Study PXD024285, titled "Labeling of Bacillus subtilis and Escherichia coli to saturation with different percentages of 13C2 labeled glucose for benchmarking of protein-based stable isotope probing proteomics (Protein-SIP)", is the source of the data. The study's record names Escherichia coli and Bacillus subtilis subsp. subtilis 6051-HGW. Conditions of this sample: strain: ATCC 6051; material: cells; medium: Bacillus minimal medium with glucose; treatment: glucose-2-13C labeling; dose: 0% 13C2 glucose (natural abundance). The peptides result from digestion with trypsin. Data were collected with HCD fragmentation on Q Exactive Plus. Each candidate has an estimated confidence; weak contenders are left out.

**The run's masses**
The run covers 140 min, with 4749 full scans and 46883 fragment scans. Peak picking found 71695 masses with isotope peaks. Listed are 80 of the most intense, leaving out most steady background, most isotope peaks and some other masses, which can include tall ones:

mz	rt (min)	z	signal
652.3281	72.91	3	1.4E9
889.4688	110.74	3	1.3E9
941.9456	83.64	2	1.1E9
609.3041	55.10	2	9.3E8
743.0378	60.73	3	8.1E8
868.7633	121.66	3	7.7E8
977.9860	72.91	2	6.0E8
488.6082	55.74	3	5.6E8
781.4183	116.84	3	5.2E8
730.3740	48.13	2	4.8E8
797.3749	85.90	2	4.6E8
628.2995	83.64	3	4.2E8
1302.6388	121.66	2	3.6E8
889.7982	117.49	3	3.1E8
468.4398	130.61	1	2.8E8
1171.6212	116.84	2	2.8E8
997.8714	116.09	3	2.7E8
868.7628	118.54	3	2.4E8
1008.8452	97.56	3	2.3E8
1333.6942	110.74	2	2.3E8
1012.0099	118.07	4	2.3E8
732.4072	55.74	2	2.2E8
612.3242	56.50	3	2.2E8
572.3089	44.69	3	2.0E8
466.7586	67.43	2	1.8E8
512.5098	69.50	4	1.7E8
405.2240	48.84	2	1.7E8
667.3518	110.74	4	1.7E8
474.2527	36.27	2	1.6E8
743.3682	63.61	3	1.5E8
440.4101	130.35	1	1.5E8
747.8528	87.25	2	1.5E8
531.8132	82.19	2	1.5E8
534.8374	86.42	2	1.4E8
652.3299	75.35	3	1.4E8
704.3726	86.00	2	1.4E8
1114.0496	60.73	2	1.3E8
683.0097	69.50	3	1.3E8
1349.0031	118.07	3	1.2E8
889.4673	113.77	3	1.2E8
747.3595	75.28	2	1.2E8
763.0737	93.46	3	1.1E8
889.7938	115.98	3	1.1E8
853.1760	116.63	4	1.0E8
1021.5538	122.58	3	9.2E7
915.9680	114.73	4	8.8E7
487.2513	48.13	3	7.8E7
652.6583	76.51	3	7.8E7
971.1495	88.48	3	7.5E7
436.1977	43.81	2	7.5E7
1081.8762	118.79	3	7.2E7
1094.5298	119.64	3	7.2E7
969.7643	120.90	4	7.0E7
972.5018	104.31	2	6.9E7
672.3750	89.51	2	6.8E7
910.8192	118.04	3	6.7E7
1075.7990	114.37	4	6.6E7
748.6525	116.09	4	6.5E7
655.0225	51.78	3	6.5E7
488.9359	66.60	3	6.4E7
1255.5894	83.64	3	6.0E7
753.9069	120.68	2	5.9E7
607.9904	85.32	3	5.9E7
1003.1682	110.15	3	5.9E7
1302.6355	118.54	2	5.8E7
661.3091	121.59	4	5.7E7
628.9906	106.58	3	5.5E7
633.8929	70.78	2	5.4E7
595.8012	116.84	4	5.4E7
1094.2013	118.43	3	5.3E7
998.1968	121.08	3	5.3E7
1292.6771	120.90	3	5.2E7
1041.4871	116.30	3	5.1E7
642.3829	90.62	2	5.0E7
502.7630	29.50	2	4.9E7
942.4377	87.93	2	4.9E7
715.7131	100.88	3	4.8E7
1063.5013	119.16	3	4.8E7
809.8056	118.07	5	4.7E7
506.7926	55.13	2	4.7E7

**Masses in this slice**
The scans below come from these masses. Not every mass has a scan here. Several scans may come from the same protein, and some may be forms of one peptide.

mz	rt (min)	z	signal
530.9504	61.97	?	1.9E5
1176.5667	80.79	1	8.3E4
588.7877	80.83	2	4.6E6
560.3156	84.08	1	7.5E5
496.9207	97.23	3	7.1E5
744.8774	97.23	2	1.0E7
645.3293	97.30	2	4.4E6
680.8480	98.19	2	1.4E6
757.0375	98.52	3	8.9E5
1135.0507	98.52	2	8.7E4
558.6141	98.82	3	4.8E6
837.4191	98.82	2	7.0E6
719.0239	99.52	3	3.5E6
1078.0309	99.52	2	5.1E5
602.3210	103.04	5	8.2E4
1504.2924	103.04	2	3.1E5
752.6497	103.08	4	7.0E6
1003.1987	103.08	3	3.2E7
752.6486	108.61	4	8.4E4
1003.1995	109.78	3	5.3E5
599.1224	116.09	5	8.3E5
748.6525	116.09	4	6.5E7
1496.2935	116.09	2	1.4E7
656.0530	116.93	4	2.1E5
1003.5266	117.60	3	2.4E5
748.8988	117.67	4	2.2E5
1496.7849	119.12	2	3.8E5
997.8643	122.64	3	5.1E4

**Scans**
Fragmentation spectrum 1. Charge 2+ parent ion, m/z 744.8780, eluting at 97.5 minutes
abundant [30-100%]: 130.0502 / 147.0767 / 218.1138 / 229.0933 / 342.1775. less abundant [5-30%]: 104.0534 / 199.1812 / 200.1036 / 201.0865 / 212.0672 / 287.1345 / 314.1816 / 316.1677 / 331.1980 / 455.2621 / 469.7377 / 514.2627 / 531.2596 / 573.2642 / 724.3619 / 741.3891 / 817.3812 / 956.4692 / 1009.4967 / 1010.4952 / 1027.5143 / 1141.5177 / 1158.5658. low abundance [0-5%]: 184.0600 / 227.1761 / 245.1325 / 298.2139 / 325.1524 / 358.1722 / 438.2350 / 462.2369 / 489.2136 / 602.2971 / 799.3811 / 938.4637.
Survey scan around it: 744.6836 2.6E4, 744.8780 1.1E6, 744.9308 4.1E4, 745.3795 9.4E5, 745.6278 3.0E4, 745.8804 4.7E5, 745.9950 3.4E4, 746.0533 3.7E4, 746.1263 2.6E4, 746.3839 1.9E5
Assigned peaks:
147.0767,y1 +Q
218.1138,y2 +A
331.1980,y3 +L
462.2369,y4 +M
229.0933,b2 +NN
342.1775,b3 +I
455.2621,b4 +L
741.3891,b7 +SQA
1027.5143,b10 +SQA
1158.5658,b11 +M
130.0502,y1-NH3
200.1036,y2-H2O
201.0865,y2-NH3
212.0672,b2-NH3
325.1524,b3-NH3
438.2350,b4-NH3
724.3619,b7-NH3
938.4637,b9-H2O
1010.4952,b10-NH3
314.1816,a3
199.1812,internal IL-CO
227.1761,internal IL
245.1325,internal ML
287.1345,internal SQA
316.1677,internal AML
358.1722,internal ASQA
104.0534,immonium M
Best match: NNILSQASQAMLAQ, almost certain
From: Flagellin (hag, P02968)

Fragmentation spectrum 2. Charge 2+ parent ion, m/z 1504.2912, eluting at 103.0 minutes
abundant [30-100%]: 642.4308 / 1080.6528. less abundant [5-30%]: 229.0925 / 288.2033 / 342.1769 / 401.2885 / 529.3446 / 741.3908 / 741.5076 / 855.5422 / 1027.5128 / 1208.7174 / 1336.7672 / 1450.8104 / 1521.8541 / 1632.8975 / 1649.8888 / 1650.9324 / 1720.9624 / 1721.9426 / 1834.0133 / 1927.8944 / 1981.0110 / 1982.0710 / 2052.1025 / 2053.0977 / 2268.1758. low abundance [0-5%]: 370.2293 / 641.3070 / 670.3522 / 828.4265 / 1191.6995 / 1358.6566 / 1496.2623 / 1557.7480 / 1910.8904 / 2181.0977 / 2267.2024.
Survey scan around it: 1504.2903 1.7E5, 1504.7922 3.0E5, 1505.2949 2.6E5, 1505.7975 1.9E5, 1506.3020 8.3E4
Against scan 1, the neutral mass is about 1518.83 Da heavier. Shared peaks include scan 1's b2, b3, b7 and b10.
Assigned peaks:
288.2033,y2 +LR
401.2885,y3 +L
529.3446,y4 +Q
642.4308,y5 +L
741.5076,y6 +V
855.5422,y7 +N
1080.6528,y9 +PQ
1208.7174,y10 +Q
1336.7672,y11 +Q
1450.8104,y12 +N
1521.8541,y13 +A
1649.8888,y14 +Q
1720.9624,y15 +A
1834.0133,y16 +L
2052.1025,y18 +AM(+15.99)
2267.2024,y20 +SQ
229.0925,b2 +NN
342.1769,b3 +I
670.3522,b6 +LSQ
741.3908,b7 +A
828.4265,b8 +S
1027.5128,b10 +QA
1358.6566,b13 +M(+15.99)LA
1557.7480,b15 +QA
1927.8944,b18 +NQQ
1191.6995,y10-NH3
1632.8975,y14-NH3
1910.8904,b18-NH3
2053.0977,y18 13C
Best match: NNILSQASQAM(+15.99)LAQANQQPQNVLQLLR, almost certain
From: Flagellin (hag, P02968)

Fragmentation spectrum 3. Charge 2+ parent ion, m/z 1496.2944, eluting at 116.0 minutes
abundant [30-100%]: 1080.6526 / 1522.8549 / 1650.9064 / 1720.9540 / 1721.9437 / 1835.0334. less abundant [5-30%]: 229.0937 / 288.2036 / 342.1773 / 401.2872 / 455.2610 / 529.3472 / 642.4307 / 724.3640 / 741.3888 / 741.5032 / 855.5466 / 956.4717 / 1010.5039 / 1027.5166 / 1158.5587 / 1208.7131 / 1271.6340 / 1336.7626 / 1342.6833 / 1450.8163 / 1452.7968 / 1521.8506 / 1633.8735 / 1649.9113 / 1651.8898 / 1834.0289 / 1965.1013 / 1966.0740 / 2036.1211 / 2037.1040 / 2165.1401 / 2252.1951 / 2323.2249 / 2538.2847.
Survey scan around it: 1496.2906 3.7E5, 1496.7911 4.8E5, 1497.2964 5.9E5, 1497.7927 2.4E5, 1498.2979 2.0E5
Compared with scan 2, this peptide measures about 15.99 Da lighter. The peaks in common include scan 2's y9, y10, y11, y12, y13, y14, y15 and y16. Shifted by that mass: scan 2's b13 to 1342.6833, y18 to 2036.1211.
Assigned peaks:
288.2036,y2 +LR
401.2872,y3 +L
529.3472,y4 +Q
642.4307,y5 +L
741.5032,y6 +V
855.5466,y7 +N
1080.6526,y9 +PQ
1208.7131,y10 +Q
1336.7626,y11 +Q
1450.8163,y12 +N
1521.8506,y13 +A
1649.9113,y14 +Q
1720.9540,y15 +A
1834.0289,y16 +L
2036.1211,y18 +AM
229.0937,b2 +NN
342.1773,b3 +I
455.2610,b4 +L
741.3888,b7 +SQA
956.4717,b9 +SQ
1027.5166,b10 +A
1158.5587,b11 +M
1271.6340,b12 +L
1342.6833,b13 +A
724.3640,b7-NH3
1522.8549,y13 13C
1650.9064,y14 13C
1721.9437,y15 13C
1835.0334,y16 13C
Best match: NNILSQASQAMLAQANQQPQNVLQLLR, almost certain
From: Flagellin (hag, P02968)

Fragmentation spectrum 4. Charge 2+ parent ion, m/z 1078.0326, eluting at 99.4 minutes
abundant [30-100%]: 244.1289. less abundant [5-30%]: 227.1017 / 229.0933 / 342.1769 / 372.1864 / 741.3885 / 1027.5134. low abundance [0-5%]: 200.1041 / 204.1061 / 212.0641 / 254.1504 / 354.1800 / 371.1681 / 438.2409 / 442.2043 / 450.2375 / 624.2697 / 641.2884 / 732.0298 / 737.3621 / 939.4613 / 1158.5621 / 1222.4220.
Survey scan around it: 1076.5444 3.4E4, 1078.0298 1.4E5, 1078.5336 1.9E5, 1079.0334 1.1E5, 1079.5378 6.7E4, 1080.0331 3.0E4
Compared with scan 1, this peptide measures about 666.31 Da heavier. Recurring here: that scan's b2, b3, b7, b10 and b11.
Assigned peaks:
244.1289,y2 +PQ
372.1864,y3 +Q
229.0933,b2 +NN
342.1769,b3 +I
741.3885,b7
1027.5134,b10 +SQA
1158.5621,b11 +M
227.1017,y2-NH3
354.1800,y3-H2O
212.0641,b2-NH3
939.4613,b9-NH3
200.1041,internal QA
371.1681,internal NQQ
442.2043,internal QANQ
Best match: NNILSQASQAMLAQANQQPQ, highly likely
From: Flagellin (hag, P02968)

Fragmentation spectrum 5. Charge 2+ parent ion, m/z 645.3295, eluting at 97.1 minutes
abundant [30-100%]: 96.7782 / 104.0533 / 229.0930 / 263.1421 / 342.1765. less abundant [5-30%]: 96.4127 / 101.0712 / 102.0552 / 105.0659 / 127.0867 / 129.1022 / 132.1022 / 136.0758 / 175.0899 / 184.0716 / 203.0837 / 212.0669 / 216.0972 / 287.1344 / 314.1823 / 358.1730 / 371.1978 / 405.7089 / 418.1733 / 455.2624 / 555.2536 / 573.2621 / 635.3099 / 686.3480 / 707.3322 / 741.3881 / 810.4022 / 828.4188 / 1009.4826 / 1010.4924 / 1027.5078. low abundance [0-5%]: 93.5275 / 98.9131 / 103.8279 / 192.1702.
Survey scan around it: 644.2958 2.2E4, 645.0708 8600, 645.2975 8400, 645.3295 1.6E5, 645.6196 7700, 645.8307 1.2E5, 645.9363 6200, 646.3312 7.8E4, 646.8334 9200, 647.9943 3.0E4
Relative to scan 1, this peptide measures about 199.10 Da lighter. The peaks in common include that scan's b2, b3, b4, b7 and b10. Moved by the same mass: scan 1's y3 to 132.1022 (y1 here), y4 to 263.1421 (y2 here).
Assigned peaks:
132.1022,y1 +L
263.1421,y2 +M
229.0930,b2 +NN
342.1765,b3 +I
455.2624,b4 +L
741.3881,b7 +SQA
828.4188,b8 +S
1027.5078,b10 +QA
212.0669,b2-NH3
810.4022,b8-H2O
1010.4924,b10-NH3
314.1823,a3
175.0899,internal AM-CO
203.0837,internal AM
216.0972,internal SQ
287.1344,internal SQA
358.1730,internal ASQA
418.1733,internal SQAM
101.0712,immonium Q
104.0533,immonium M
Best match: NNILSQASQAML, almost certain
From: Flagellin (hag, P02968)

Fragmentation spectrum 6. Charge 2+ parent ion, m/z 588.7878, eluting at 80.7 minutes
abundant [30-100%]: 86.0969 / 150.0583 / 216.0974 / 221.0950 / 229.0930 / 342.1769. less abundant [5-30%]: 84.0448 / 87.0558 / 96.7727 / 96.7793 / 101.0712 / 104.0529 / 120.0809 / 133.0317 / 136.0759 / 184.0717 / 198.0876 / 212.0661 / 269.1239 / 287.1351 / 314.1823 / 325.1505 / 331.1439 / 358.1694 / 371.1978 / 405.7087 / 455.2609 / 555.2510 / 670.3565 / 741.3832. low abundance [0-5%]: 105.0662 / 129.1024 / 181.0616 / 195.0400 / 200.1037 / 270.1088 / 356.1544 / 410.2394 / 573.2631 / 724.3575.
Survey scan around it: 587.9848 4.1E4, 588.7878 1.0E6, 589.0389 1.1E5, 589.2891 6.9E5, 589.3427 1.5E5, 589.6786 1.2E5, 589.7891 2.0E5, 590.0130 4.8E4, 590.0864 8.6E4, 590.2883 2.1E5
Compared with scan 5, the neutral mass is about 113.08 Da lighter. Shared peaks include that scan's b2, b3, b4 and b7. Shifted by that mass: that scan's y2 to 150.0583 (y1 here).
Assigned peaks:
150.0583,y1 +M
221.0950,y2 +A
229.0930,b2 +NN
342.1769,b3 +I
455.2609,b4 +L
670.3565,b6 +SQ
741.3832,b7 +A
331.1439,y3-H2O
212.0661,b2-NH3
325.1505,b3-NH3
724.3575,b7-NH3
87.0558,a1
314.1823,a3
198.0876,internal SQ-H2O
200.1037,internal QA
216.0974,internal SQ
269.1239,internal SQA-H2O
287.1351,internal SQA
358.1694,internal ASQA
84.0448,immonium Q-NH3
86.0969,immonium L/I
101.0712,immonium Q
104.0529,immonium M
Best match: NNILSQASQAM, almost certain
From: Flagellin (hag, P02968)

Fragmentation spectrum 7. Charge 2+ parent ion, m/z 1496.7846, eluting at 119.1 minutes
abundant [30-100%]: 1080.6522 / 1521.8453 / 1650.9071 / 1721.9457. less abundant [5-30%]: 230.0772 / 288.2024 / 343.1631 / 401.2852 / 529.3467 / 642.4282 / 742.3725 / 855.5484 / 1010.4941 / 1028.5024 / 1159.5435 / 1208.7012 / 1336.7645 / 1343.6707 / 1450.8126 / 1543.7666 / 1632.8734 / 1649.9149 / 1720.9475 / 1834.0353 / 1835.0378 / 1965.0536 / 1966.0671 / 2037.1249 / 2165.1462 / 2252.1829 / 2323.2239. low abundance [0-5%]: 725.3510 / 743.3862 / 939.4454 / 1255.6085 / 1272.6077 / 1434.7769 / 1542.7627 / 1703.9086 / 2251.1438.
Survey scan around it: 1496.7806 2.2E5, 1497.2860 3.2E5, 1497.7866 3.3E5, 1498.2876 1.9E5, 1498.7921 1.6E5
Compared with scan 3, the neutral mass is about 0.98 Da heavier. The peaks in common include that scan's y9, y10, y11, y12, y13, y14, y15 and y16. Shifted by that mass: scan 3's b2 to 230.0772, b3 to 343.1631, b7 to 742.3725, b10 to 1028.5024, b11 to 1159.5435.
Assigned peaks:
288.2024,y2 +LR
401.2852,y3 +L
529.3467,y4 +Q
642.4282,y5 +L
855.5484,y7 +NV
1080.6522,y9 +PQ
1208.7012,y10 +Q
1336.7645,y11 +Q
1450.8126,y12 +N
1521.8453,y13 +A
1649.9149,y14 +Q
1720.9475,y15 +A
1834.0353,y16 +L
1965.0536,y17 +M
230.0772,b2 +N(+0.98)N
343.1631,b3 +I
742.3725,b7
1028.5024,b10 +SQA
1159.5435,b11 +M
1272.6077,b12 +L
1343.6707,b13 +A
1542.7627,b15 +QA
1632.8734,y14-NH3
1703.9086,y15-NH3
725.3510,b7-NH3
939.4454,b9-H2O
1010.4941,b10-H2O
1255.6085,b12-NH3
1650.9071,y14 13C
1721.9457,y15 13C
1835.0378,y16 13C
Best match: N(+0.98)NILSQASQAMLAQANQQPQNVLQLLR, more likely than not / NN(+0.98)ILSQASQAMLAQANQQPQNVLQLLR, less likely
From: Flagellin (hag, P02968)

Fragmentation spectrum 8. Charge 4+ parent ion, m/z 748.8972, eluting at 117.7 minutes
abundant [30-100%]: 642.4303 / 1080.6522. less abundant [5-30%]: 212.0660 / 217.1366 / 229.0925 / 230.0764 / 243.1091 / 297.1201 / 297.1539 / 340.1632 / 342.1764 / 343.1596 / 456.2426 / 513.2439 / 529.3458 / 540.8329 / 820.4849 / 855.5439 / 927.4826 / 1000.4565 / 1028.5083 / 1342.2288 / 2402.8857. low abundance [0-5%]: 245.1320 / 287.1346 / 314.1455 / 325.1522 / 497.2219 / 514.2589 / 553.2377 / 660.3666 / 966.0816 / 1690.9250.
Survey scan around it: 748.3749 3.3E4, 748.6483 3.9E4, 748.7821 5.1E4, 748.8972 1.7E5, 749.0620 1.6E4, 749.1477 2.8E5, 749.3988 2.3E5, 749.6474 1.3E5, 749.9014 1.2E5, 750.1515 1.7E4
Assigned peaks:
529.3458,y4
642.4303,y5 +L
855.5439,y7 +NV
1080.6522,y9 +PQ
540.8329,y9²⁺
230.0764,b2 +N(+0.98)N
343.1596,b3 +I
456.2426,b4 +L
1028.5083,b10
660.3666,y11-NH3²⁺
212.0660,b2-H2O
325.1522,b3-H2O
217.1366,internal ML-CO
243.1091,internal NQ
245.1320,internal ML
287.1346,internal SQA
314.1455,internal QAN
340.1632,internal PQN
342.1764,internal QNV
Best match: N(+0.98)NILSQASQAMLAQANQQPQNVLQLLR, less likely / NN(+0.98)ILSQASQAMLAQANQQPQNVLQLLR, less likely / NNILSQASQAMLAQAN(+0.98)QQPQNVLQLLR, less likely
From: Flagellin (hag, P02968), if the peptide is right

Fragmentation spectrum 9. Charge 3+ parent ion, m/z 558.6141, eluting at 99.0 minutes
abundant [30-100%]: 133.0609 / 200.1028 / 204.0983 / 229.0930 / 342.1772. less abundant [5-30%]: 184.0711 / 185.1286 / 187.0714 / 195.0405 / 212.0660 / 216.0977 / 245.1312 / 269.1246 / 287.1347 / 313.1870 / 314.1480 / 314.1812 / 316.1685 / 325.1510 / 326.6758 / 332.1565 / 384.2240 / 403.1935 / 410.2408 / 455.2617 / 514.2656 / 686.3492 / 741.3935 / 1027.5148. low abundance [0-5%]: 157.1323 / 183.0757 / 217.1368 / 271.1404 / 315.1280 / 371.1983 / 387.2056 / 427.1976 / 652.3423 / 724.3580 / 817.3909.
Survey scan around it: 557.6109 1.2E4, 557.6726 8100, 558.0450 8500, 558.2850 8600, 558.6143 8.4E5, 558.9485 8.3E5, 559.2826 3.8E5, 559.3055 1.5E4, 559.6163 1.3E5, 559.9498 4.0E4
Compared with scan 1, this peptide measures about 185.08 Da heavier. The peaks in common include that scan's b2, b3, b4, b7 and b10. Shifted by that mass: scan 1's y1 to 332.1565 (y3 here), y2 to 403.1935 (y4 here).
Assigned peaks:
133.0609,y1 +N
204.0983,y2 +A
332.1565,y3 +Q
403.1935,y4 +A
229.0930,b2 +NN
342.1772,b3 +I
455.2617,b4 +L
741.3935,b7 +SQA
1027.5148,b10 +SQA
187.0714,y2-NH3
314.1480,y3-H2O
315.1280,y3-NH3
212.0660,b2-NH3
325.1510,b3-NH3
652.3423,b6-H2O
724.3580,b7-NH3
314.1812,a3
157.1323,internal LA-CO
185.1286,internal LA
200.1028,internal QA
216.0977,internal SQ
217.1368,internal ML-CO
245.1312,internal ML
269.1246,internal SQA-H2O
271.1404,internal AQA
287.1347,internal SQA
313.1870,internal LAQ
316.1685,internal AML
384.2240,internal LAQA
387.2056,internal AMLA
Best match: NNILSQASQAMLAQAN, almost certain
From: Flagellin (hag, P02968)

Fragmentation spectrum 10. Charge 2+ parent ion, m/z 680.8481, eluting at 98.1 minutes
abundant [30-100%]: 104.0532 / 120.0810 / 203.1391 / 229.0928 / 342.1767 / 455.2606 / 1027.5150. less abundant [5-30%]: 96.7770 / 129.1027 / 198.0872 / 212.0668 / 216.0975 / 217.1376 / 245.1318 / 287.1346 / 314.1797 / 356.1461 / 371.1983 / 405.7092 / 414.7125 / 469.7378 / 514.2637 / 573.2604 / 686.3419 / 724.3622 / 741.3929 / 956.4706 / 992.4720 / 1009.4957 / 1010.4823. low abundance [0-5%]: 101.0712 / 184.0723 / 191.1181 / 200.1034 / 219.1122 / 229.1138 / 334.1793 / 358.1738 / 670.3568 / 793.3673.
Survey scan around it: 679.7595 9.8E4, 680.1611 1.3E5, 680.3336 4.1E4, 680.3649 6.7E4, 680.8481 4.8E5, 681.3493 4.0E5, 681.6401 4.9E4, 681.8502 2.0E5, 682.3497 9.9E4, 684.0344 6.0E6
Against scan 5, the neutral mass is about 71.04 Da heavier. The peaks in common include scan 5's b2, b3, b4, b7 and b10. Moved by the same mass: that scan's y1 to 203.1391 (y2 here), y2 to 334.1793 (y3 here).
Assigned peaks:
203.1391,y2 +LA
334.1793,y3 +M
229.0928,b2 +NN
342.1767,b3 +I
455.2606,b4 +L
670.3568,b6 +SQ
741.3929,b7 +A
956.4706,b9 +SQ
1027.5150,b10 +A
212.0668,b2-NH3
724.3622,b7-NH3
1009.4957,b10-H2O
1010.4823,b10-NH3
314.1797,a3
198.0872,internal SQ-H2O
200.1034,internal QA
216.0975,internal SQ
217.1376,internal ML-CO
245.1318,internal ML
287.1346,internal SQA
358.1738,internal ASQA
101.0712,immonium Q
104.0532,immonium M
Best match: NNILSQASQAMLA, almost certain
From: Flagellin (hag, P02968)

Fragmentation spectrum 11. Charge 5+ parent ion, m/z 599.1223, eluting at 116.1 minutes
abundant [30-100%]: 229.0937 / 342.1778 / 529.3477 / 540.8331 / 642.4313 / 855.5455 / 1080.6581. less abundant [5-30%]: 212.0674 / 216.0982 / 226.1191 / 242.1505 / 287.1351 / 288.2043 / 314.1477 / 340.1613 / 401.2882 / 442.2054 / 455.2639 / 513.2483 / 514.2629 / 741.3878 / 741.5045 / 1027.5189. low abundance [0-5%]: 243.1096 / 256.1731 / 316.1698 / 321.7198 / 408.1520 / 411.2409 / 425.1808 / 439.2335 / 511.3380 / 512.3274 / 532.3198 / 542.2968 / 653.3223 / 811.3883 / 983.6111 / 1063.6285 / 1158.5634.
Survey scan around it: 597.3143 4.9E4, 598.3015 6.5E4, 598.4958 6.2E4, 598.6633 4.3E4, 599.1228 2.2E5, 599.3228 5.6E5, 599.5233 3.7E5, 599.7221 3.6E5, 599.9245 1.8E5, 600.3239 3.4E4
Same neutral mass as scan 3, in a different charge state and at about the same time. Recurring here: that scan's b11, y2, y3, y4, y5, y6, y7 and y9.
Assigned peaks:
288.2043,y2 +LR
401.2882,y3 +L
529.3477,y4 +Q
642.4313,y5 +L
321.7198,y5²⁺
741.5045,y6 +V
855.5455,y7 +N
983.6111,y8 +Q
1080.6581,y9 +P
540.8331,y9²⁺
229.0937,b2 +NN
342.1778,b3 +I
455.2639,b4 +L
542.2968,b5 +S
741.3878,b7 +QA
1027.5189,b10 +SQA
1158.5634,b11 +M
511.3380,y4-H2O
512.3274,y4-NH3
1063.6285,y9-NH3
532.3198,y9-NH3²⁺
212.0674,b2-NH3
653.3223,b6-NH3
811.3883,b8-NH3
216.0982,internal SQ
226.1191,internal QP
242.1505,internal LQ
243.1096,internal NQ
287.1351,internal SQA
314.1477,internal QAN
316.1698,internal AML
340.1613,internal PQN
439.2335,internal PQNV
442.2054,internal QANQ
Best match: NNILSQASQAMLAQANQQPQNVLQLLR, almost certain
From: Flagellin (hag, P02968)

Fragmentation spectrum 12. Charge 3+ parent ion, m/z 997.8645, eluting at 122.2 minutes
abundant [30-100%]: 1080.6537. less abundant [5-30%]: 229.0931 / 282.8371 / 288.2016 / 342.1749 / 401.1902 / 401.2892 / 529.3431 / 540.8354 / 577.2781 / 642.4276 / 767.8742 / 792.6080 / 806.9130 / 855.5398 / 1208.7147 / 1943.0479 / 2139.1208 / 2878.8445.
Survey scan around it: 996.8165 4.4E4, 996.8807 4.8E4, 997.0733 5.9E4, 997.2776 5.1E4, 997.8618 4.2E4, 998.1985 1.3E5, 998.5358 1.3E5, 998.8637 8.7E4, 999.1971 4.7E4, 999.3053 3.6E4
Same neutral mass as scan 3, at another charge, but 6 min later. Recurring here: that scan's b3, y2, y3, y4, y5, y7, y9 and y10.
Assigned peaks:
288.2016,y2 +LR
401.2892,y3 +L
529.3431,y4 +Q
642.4276,y5 +L
855.5398,y7 +NV
1080.6537,y9 +PQ
540.8354,y9²⁺
1208.7147,y10 +Q
229.0931,b2 +NN
342.1749,b3 +I
Best match: NNILSQASQAMLAQANQQPQNVLQLLR, highly likely
From: Flagellin (hag, P02968)

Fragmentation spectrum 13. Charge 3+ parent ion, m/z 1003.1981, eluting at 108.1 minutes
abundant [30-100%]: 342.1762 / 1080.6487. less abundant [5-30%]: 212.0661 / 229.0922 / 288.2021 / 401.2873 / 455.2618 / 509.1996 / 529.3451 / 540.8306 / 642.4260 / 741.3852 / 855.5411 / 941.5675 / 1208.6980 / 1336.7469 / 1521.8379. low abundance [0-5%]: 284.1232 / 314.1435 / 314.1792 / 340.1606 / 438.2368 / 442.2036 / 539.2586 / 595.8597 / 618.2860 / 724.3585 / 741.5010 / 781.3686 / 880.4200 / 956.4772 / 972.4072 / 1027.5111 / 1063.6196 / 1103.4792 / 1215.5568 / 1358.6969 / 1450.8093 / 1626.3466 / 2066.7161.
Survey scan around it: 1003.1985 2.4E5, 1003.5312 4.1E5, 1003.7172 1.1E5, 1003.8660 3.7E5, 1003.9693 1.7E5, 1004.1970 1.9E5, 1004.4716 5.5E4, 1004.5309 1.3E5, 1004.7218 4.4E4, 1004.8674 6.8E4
Same neutral mass as scan 2, at another charge, but 5 min later. The peaks in common include that scan's y5, y6, y7, y9, y10, y11, y12 and y13.
Assigned peaks:
288.2021,y2 +LR
401.2873,y3 +L
529.3451,y4 +Q
642.4260,y5 +L
741.5010,y6 +V
855.5411,y7 +N
1080.6487,y9 +PQ
540.8306,y9²⁺
1208.6980,y10 +Q
1336.7469,y11 +Q
1450.8093,y12 +N
1521.8379,y13 +A
229.0922,b2 +NN
342.1762,b3 +I
455.2618,b4 +L
741.3852,b7 +SQA
956.4772,b9 +SQ
1027.5111,b10 +A
1063.6196,y9-NH3
212.0661,b2-NH3
438.2368,b4-NH3
724.3585,b7-NH3
314.1792,a3
314.1435,internal QAN
340.1606,internal PQN
442.2036,internal QANQ
Best match: NNILSQASQAM(+15.99)LAQANQQPQNVLQLLR, almost certain
From: Flagellin (hag, P02968)

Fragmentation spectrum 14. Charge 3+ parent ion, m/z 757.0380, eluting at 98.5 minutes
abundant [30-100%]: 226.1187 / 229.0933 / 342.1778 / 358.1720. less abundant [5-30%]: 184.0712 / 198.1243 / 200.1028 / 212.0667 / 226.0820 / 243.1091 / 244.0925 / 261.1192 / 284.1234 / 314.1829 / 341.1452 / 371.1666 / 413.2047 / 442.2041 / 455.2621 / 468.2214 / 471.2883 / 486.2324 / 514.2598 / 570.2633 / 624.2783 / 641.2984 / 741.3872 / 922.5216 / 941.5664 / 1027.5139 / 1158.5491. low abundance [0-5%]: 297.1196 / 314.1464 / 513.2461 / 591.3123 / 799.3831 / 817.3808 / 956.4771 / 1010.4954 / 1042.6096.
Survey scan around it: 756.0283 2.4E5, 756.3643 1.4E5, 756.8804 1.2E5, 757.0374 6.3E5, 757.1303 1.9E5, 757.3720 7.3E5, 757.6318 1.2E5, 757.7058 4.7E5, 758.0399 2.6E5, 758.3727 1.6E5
Relative to scan 4, this peptide measures about 114.04 Da heavier. The peaks in common include scan 4's b2, b3, b7, b10 and b11. Shifted by that mass: scan 4's y2 to 358.1720 (y3 here), y3 to 486.2324 (y4 here).
Assigned peaks:
261.1192,y2 +QN
358.1720,y3 +P
486.2324,y4 +Q
229.0933,b2 +NN
342.1778,b3 +I
455.2621,b4 +L
741.3872,b7 +SQA
956.4771,b9 +SQ
1027.5139,b10 +A
1158.5491,b11 +M
243.1091,y2-H2O
244.0925,y2-NH3
341.1452,y3-NH3
468.2214,y4-H2O
212.0667,b2-NH3
1010.4954,b10-NH3
314.1829,a3
198.1243,internal QP-CO
200.1028,internal QA
226.1187,internal QP
314.1464,internal QAN
371.1666,internal NQQ
442.2041,internal QANQ
Best match: NNILSQASQAMLAQANQQPQN, almost certain
From: Flagellin (hag, P02968)

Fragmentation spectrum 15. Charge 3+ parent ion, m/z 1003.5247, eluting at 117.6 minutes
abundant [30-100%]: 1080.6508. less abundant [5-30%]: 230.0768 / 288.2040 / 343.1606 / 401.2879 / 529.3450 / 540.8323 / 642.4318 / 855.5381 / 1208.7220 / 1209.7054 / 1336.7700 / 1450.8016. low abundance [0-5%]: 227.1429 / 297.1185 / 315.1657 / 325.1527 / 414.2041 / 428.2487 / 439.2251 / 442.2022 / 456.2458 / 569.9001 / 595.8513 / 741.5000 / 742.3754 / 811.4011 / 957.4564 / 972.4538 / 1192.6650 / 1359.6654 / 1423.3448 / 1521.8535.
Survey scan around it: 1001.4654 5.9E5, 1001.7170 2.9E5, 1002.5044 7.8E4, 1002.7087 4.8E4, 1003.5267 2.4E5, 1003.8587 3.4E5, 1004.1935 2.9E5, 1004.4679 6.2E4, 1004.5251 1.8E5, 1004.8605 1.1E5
Compared with scan 13, the neutral mass is about 0.98 Da heavier. Recurring here: scan 13's y6, y7, y9, y9²⁺, y10, y11, y12 and y13. Moved by the same mass: that scan's b2 to 230.0768, b3 to 343.1606, b4 to 456.2458, b7 to 742.3754, b9 to 957.4564.
Assigned peaks:
288.2040,y2 +LR
401.2879,y3 +L
529.3450,y4 +Q
642.4318,y5 +L
741.5000,y6 +V
855.5381,y7 +N
1080.6508,y9 +PQ
540.8323,y9²⁺
1208.7220,y10 +Q
1336.7700,y11 +Q
1450.8016,y12 +N
1521.8535,y13 +A
230.0768,b2 +N(+0.98)N
343.1606,b3 +I
456.2458,b4 +L
742.3754,b7 +SQA
957.4564,b9 +SQ
1359.6654,b13
325.1527,b3-H2O
439.2251,b4-NH3
811.4011,b8-H2O
315.1657,a3
428.2487,a4
442.2022,internal QANQ
Best match: N(+0.98)NILSQASQAM(+15.99)LAQANQQPQNVLQLLR, about even / NN(+0.98)ILSQASQAM(+15.99)LAQANQQPQNVLQLLR, about even
From: Flagellin (hag, P02968)

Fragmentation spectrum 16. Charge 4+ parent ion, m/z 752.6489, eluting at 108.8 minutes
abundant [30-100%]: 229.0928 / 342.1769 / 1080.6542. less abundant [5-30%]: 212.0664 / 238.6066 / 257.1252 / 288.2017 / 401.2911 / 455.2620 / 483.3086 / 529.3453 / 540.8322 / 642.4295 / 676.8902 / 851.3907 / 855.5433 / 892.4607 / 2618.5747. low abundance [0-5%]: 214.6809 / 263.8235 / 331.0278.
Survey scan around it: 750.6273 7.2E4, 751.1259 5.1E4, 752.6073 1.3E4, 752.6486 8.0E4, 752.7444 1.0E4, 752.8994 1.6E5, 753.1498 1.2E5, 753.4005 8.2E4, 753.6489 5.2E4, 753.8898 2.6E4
The same neutral mass as scan 2, at another charge, but 6 min later. The peaks in common include that scan's b2, b3, y2, y3, y4, y5, y7 and y9.
Assigned peaks:
288.2017,y2 +LR
401.2911,y3 +L
529.3453,y4 +Q
642.4295,y5 +L
855.5433,y7 +NV
1080.6542,y9 +PQ
540.8322,y9²⁺
229.0928,b2 +NN
342.1769,b3 +I
455.2620,b4 +L
212.0664,b2-NH3
257.1252,internal QQ
Best match: NNILSQASQAM(+15.99)LAQANQQPQNVLQLLR, highly likely
From: Flagellin (hag, P02968)

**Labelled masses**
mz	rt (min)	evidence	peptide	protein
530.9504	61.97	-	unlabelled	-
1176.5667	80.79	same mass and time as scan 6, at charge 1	NNILSQASQAM	hag
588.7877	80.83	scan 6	NNILSQASQAM	hag
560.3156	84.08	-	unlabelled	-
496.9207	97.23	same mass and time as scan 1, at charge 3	NNILSQASQAMLAQ	hag
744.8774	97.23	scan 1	NNILSQASQAMLAQ	hag
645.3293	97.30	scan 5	NNILSQASQAML	hag
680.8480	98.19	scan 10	NNILSQASQAMLA	hag
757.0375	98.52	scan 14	NNILSQASQAMLAQANQQPQN	hag
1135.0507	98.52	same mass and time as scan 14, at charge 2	NNILSQASQAMLAQANQQPQN	hag
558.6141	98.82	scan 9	NNILSQASQAMLAQAN	hag
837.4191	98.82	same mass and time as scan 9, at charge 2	NNILSQASQAMLAQAN	hag
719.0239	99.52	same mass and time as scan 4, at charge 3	NNILSQASQAMLAQANQQPQ	hag
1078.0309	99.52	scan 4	NNILSQASQAMLAQANQQPQ	hag
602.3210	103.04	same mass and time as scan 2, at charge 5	NNILSQASQAM(+15.99)LAQANQQPQNVLQLLR	hag
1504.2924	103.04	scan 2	NNILSQASQAM(+15.99)LAQANQQPQNVLQLLR	hag
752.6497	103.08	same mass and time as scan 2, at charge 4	NNILSQASQAM(+15.99)LAQANQQPQNVLQLLR	hag
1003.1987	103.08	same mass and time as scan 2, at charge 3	NNILSQASQAM(+15.99)LAQANQQPQNVLQLLR	hag
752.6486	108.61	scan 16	NNILSQASQAM(+15.99)LAQANQQPQNVLQLLR	hag
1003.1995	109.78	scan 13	NNILSQASQAM(+15.99)LAQANQQPQNVLQLLR	hag
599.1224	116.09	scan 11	NNILSQASQAMLAQANQQPQNVLQLLR	hag
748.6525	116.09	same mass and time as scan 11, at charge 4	NNILSQASQAMLAQANQQPQNVLQLLR	hag
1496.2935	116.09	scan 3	NNILSQASQAMLAQANQQPQNVLQLLR	hag
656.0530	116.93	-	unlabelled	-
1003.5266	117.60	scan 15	N(+0.98)NILSQASQAM(+15.99)LAQANQQPQNVLQLLR (site uncertain)	hag
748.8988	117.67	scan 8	N(+0.98)NILSQASQAMLAQANQQPQNVLQLLR (only a guess)	hag, if the peptide is right
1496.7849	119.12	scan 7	N(+0.98)NILSQASQAMLAQANQQPQNVLQLLR (site uncertain)	hag
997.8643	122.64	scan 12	NNILSQASQAMLAQANQQPQNVLQLLR	hag

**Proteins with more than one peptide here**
- Scans 1, 2, 3, 4, 5, 6, 7, 9, 10, 11, 12, 13, 14, 15 and 16: 8 peptides of Flagellin (hag, P02968). These scans cover residues 278-304 of its 304 residues. Scan 8 may belong here too.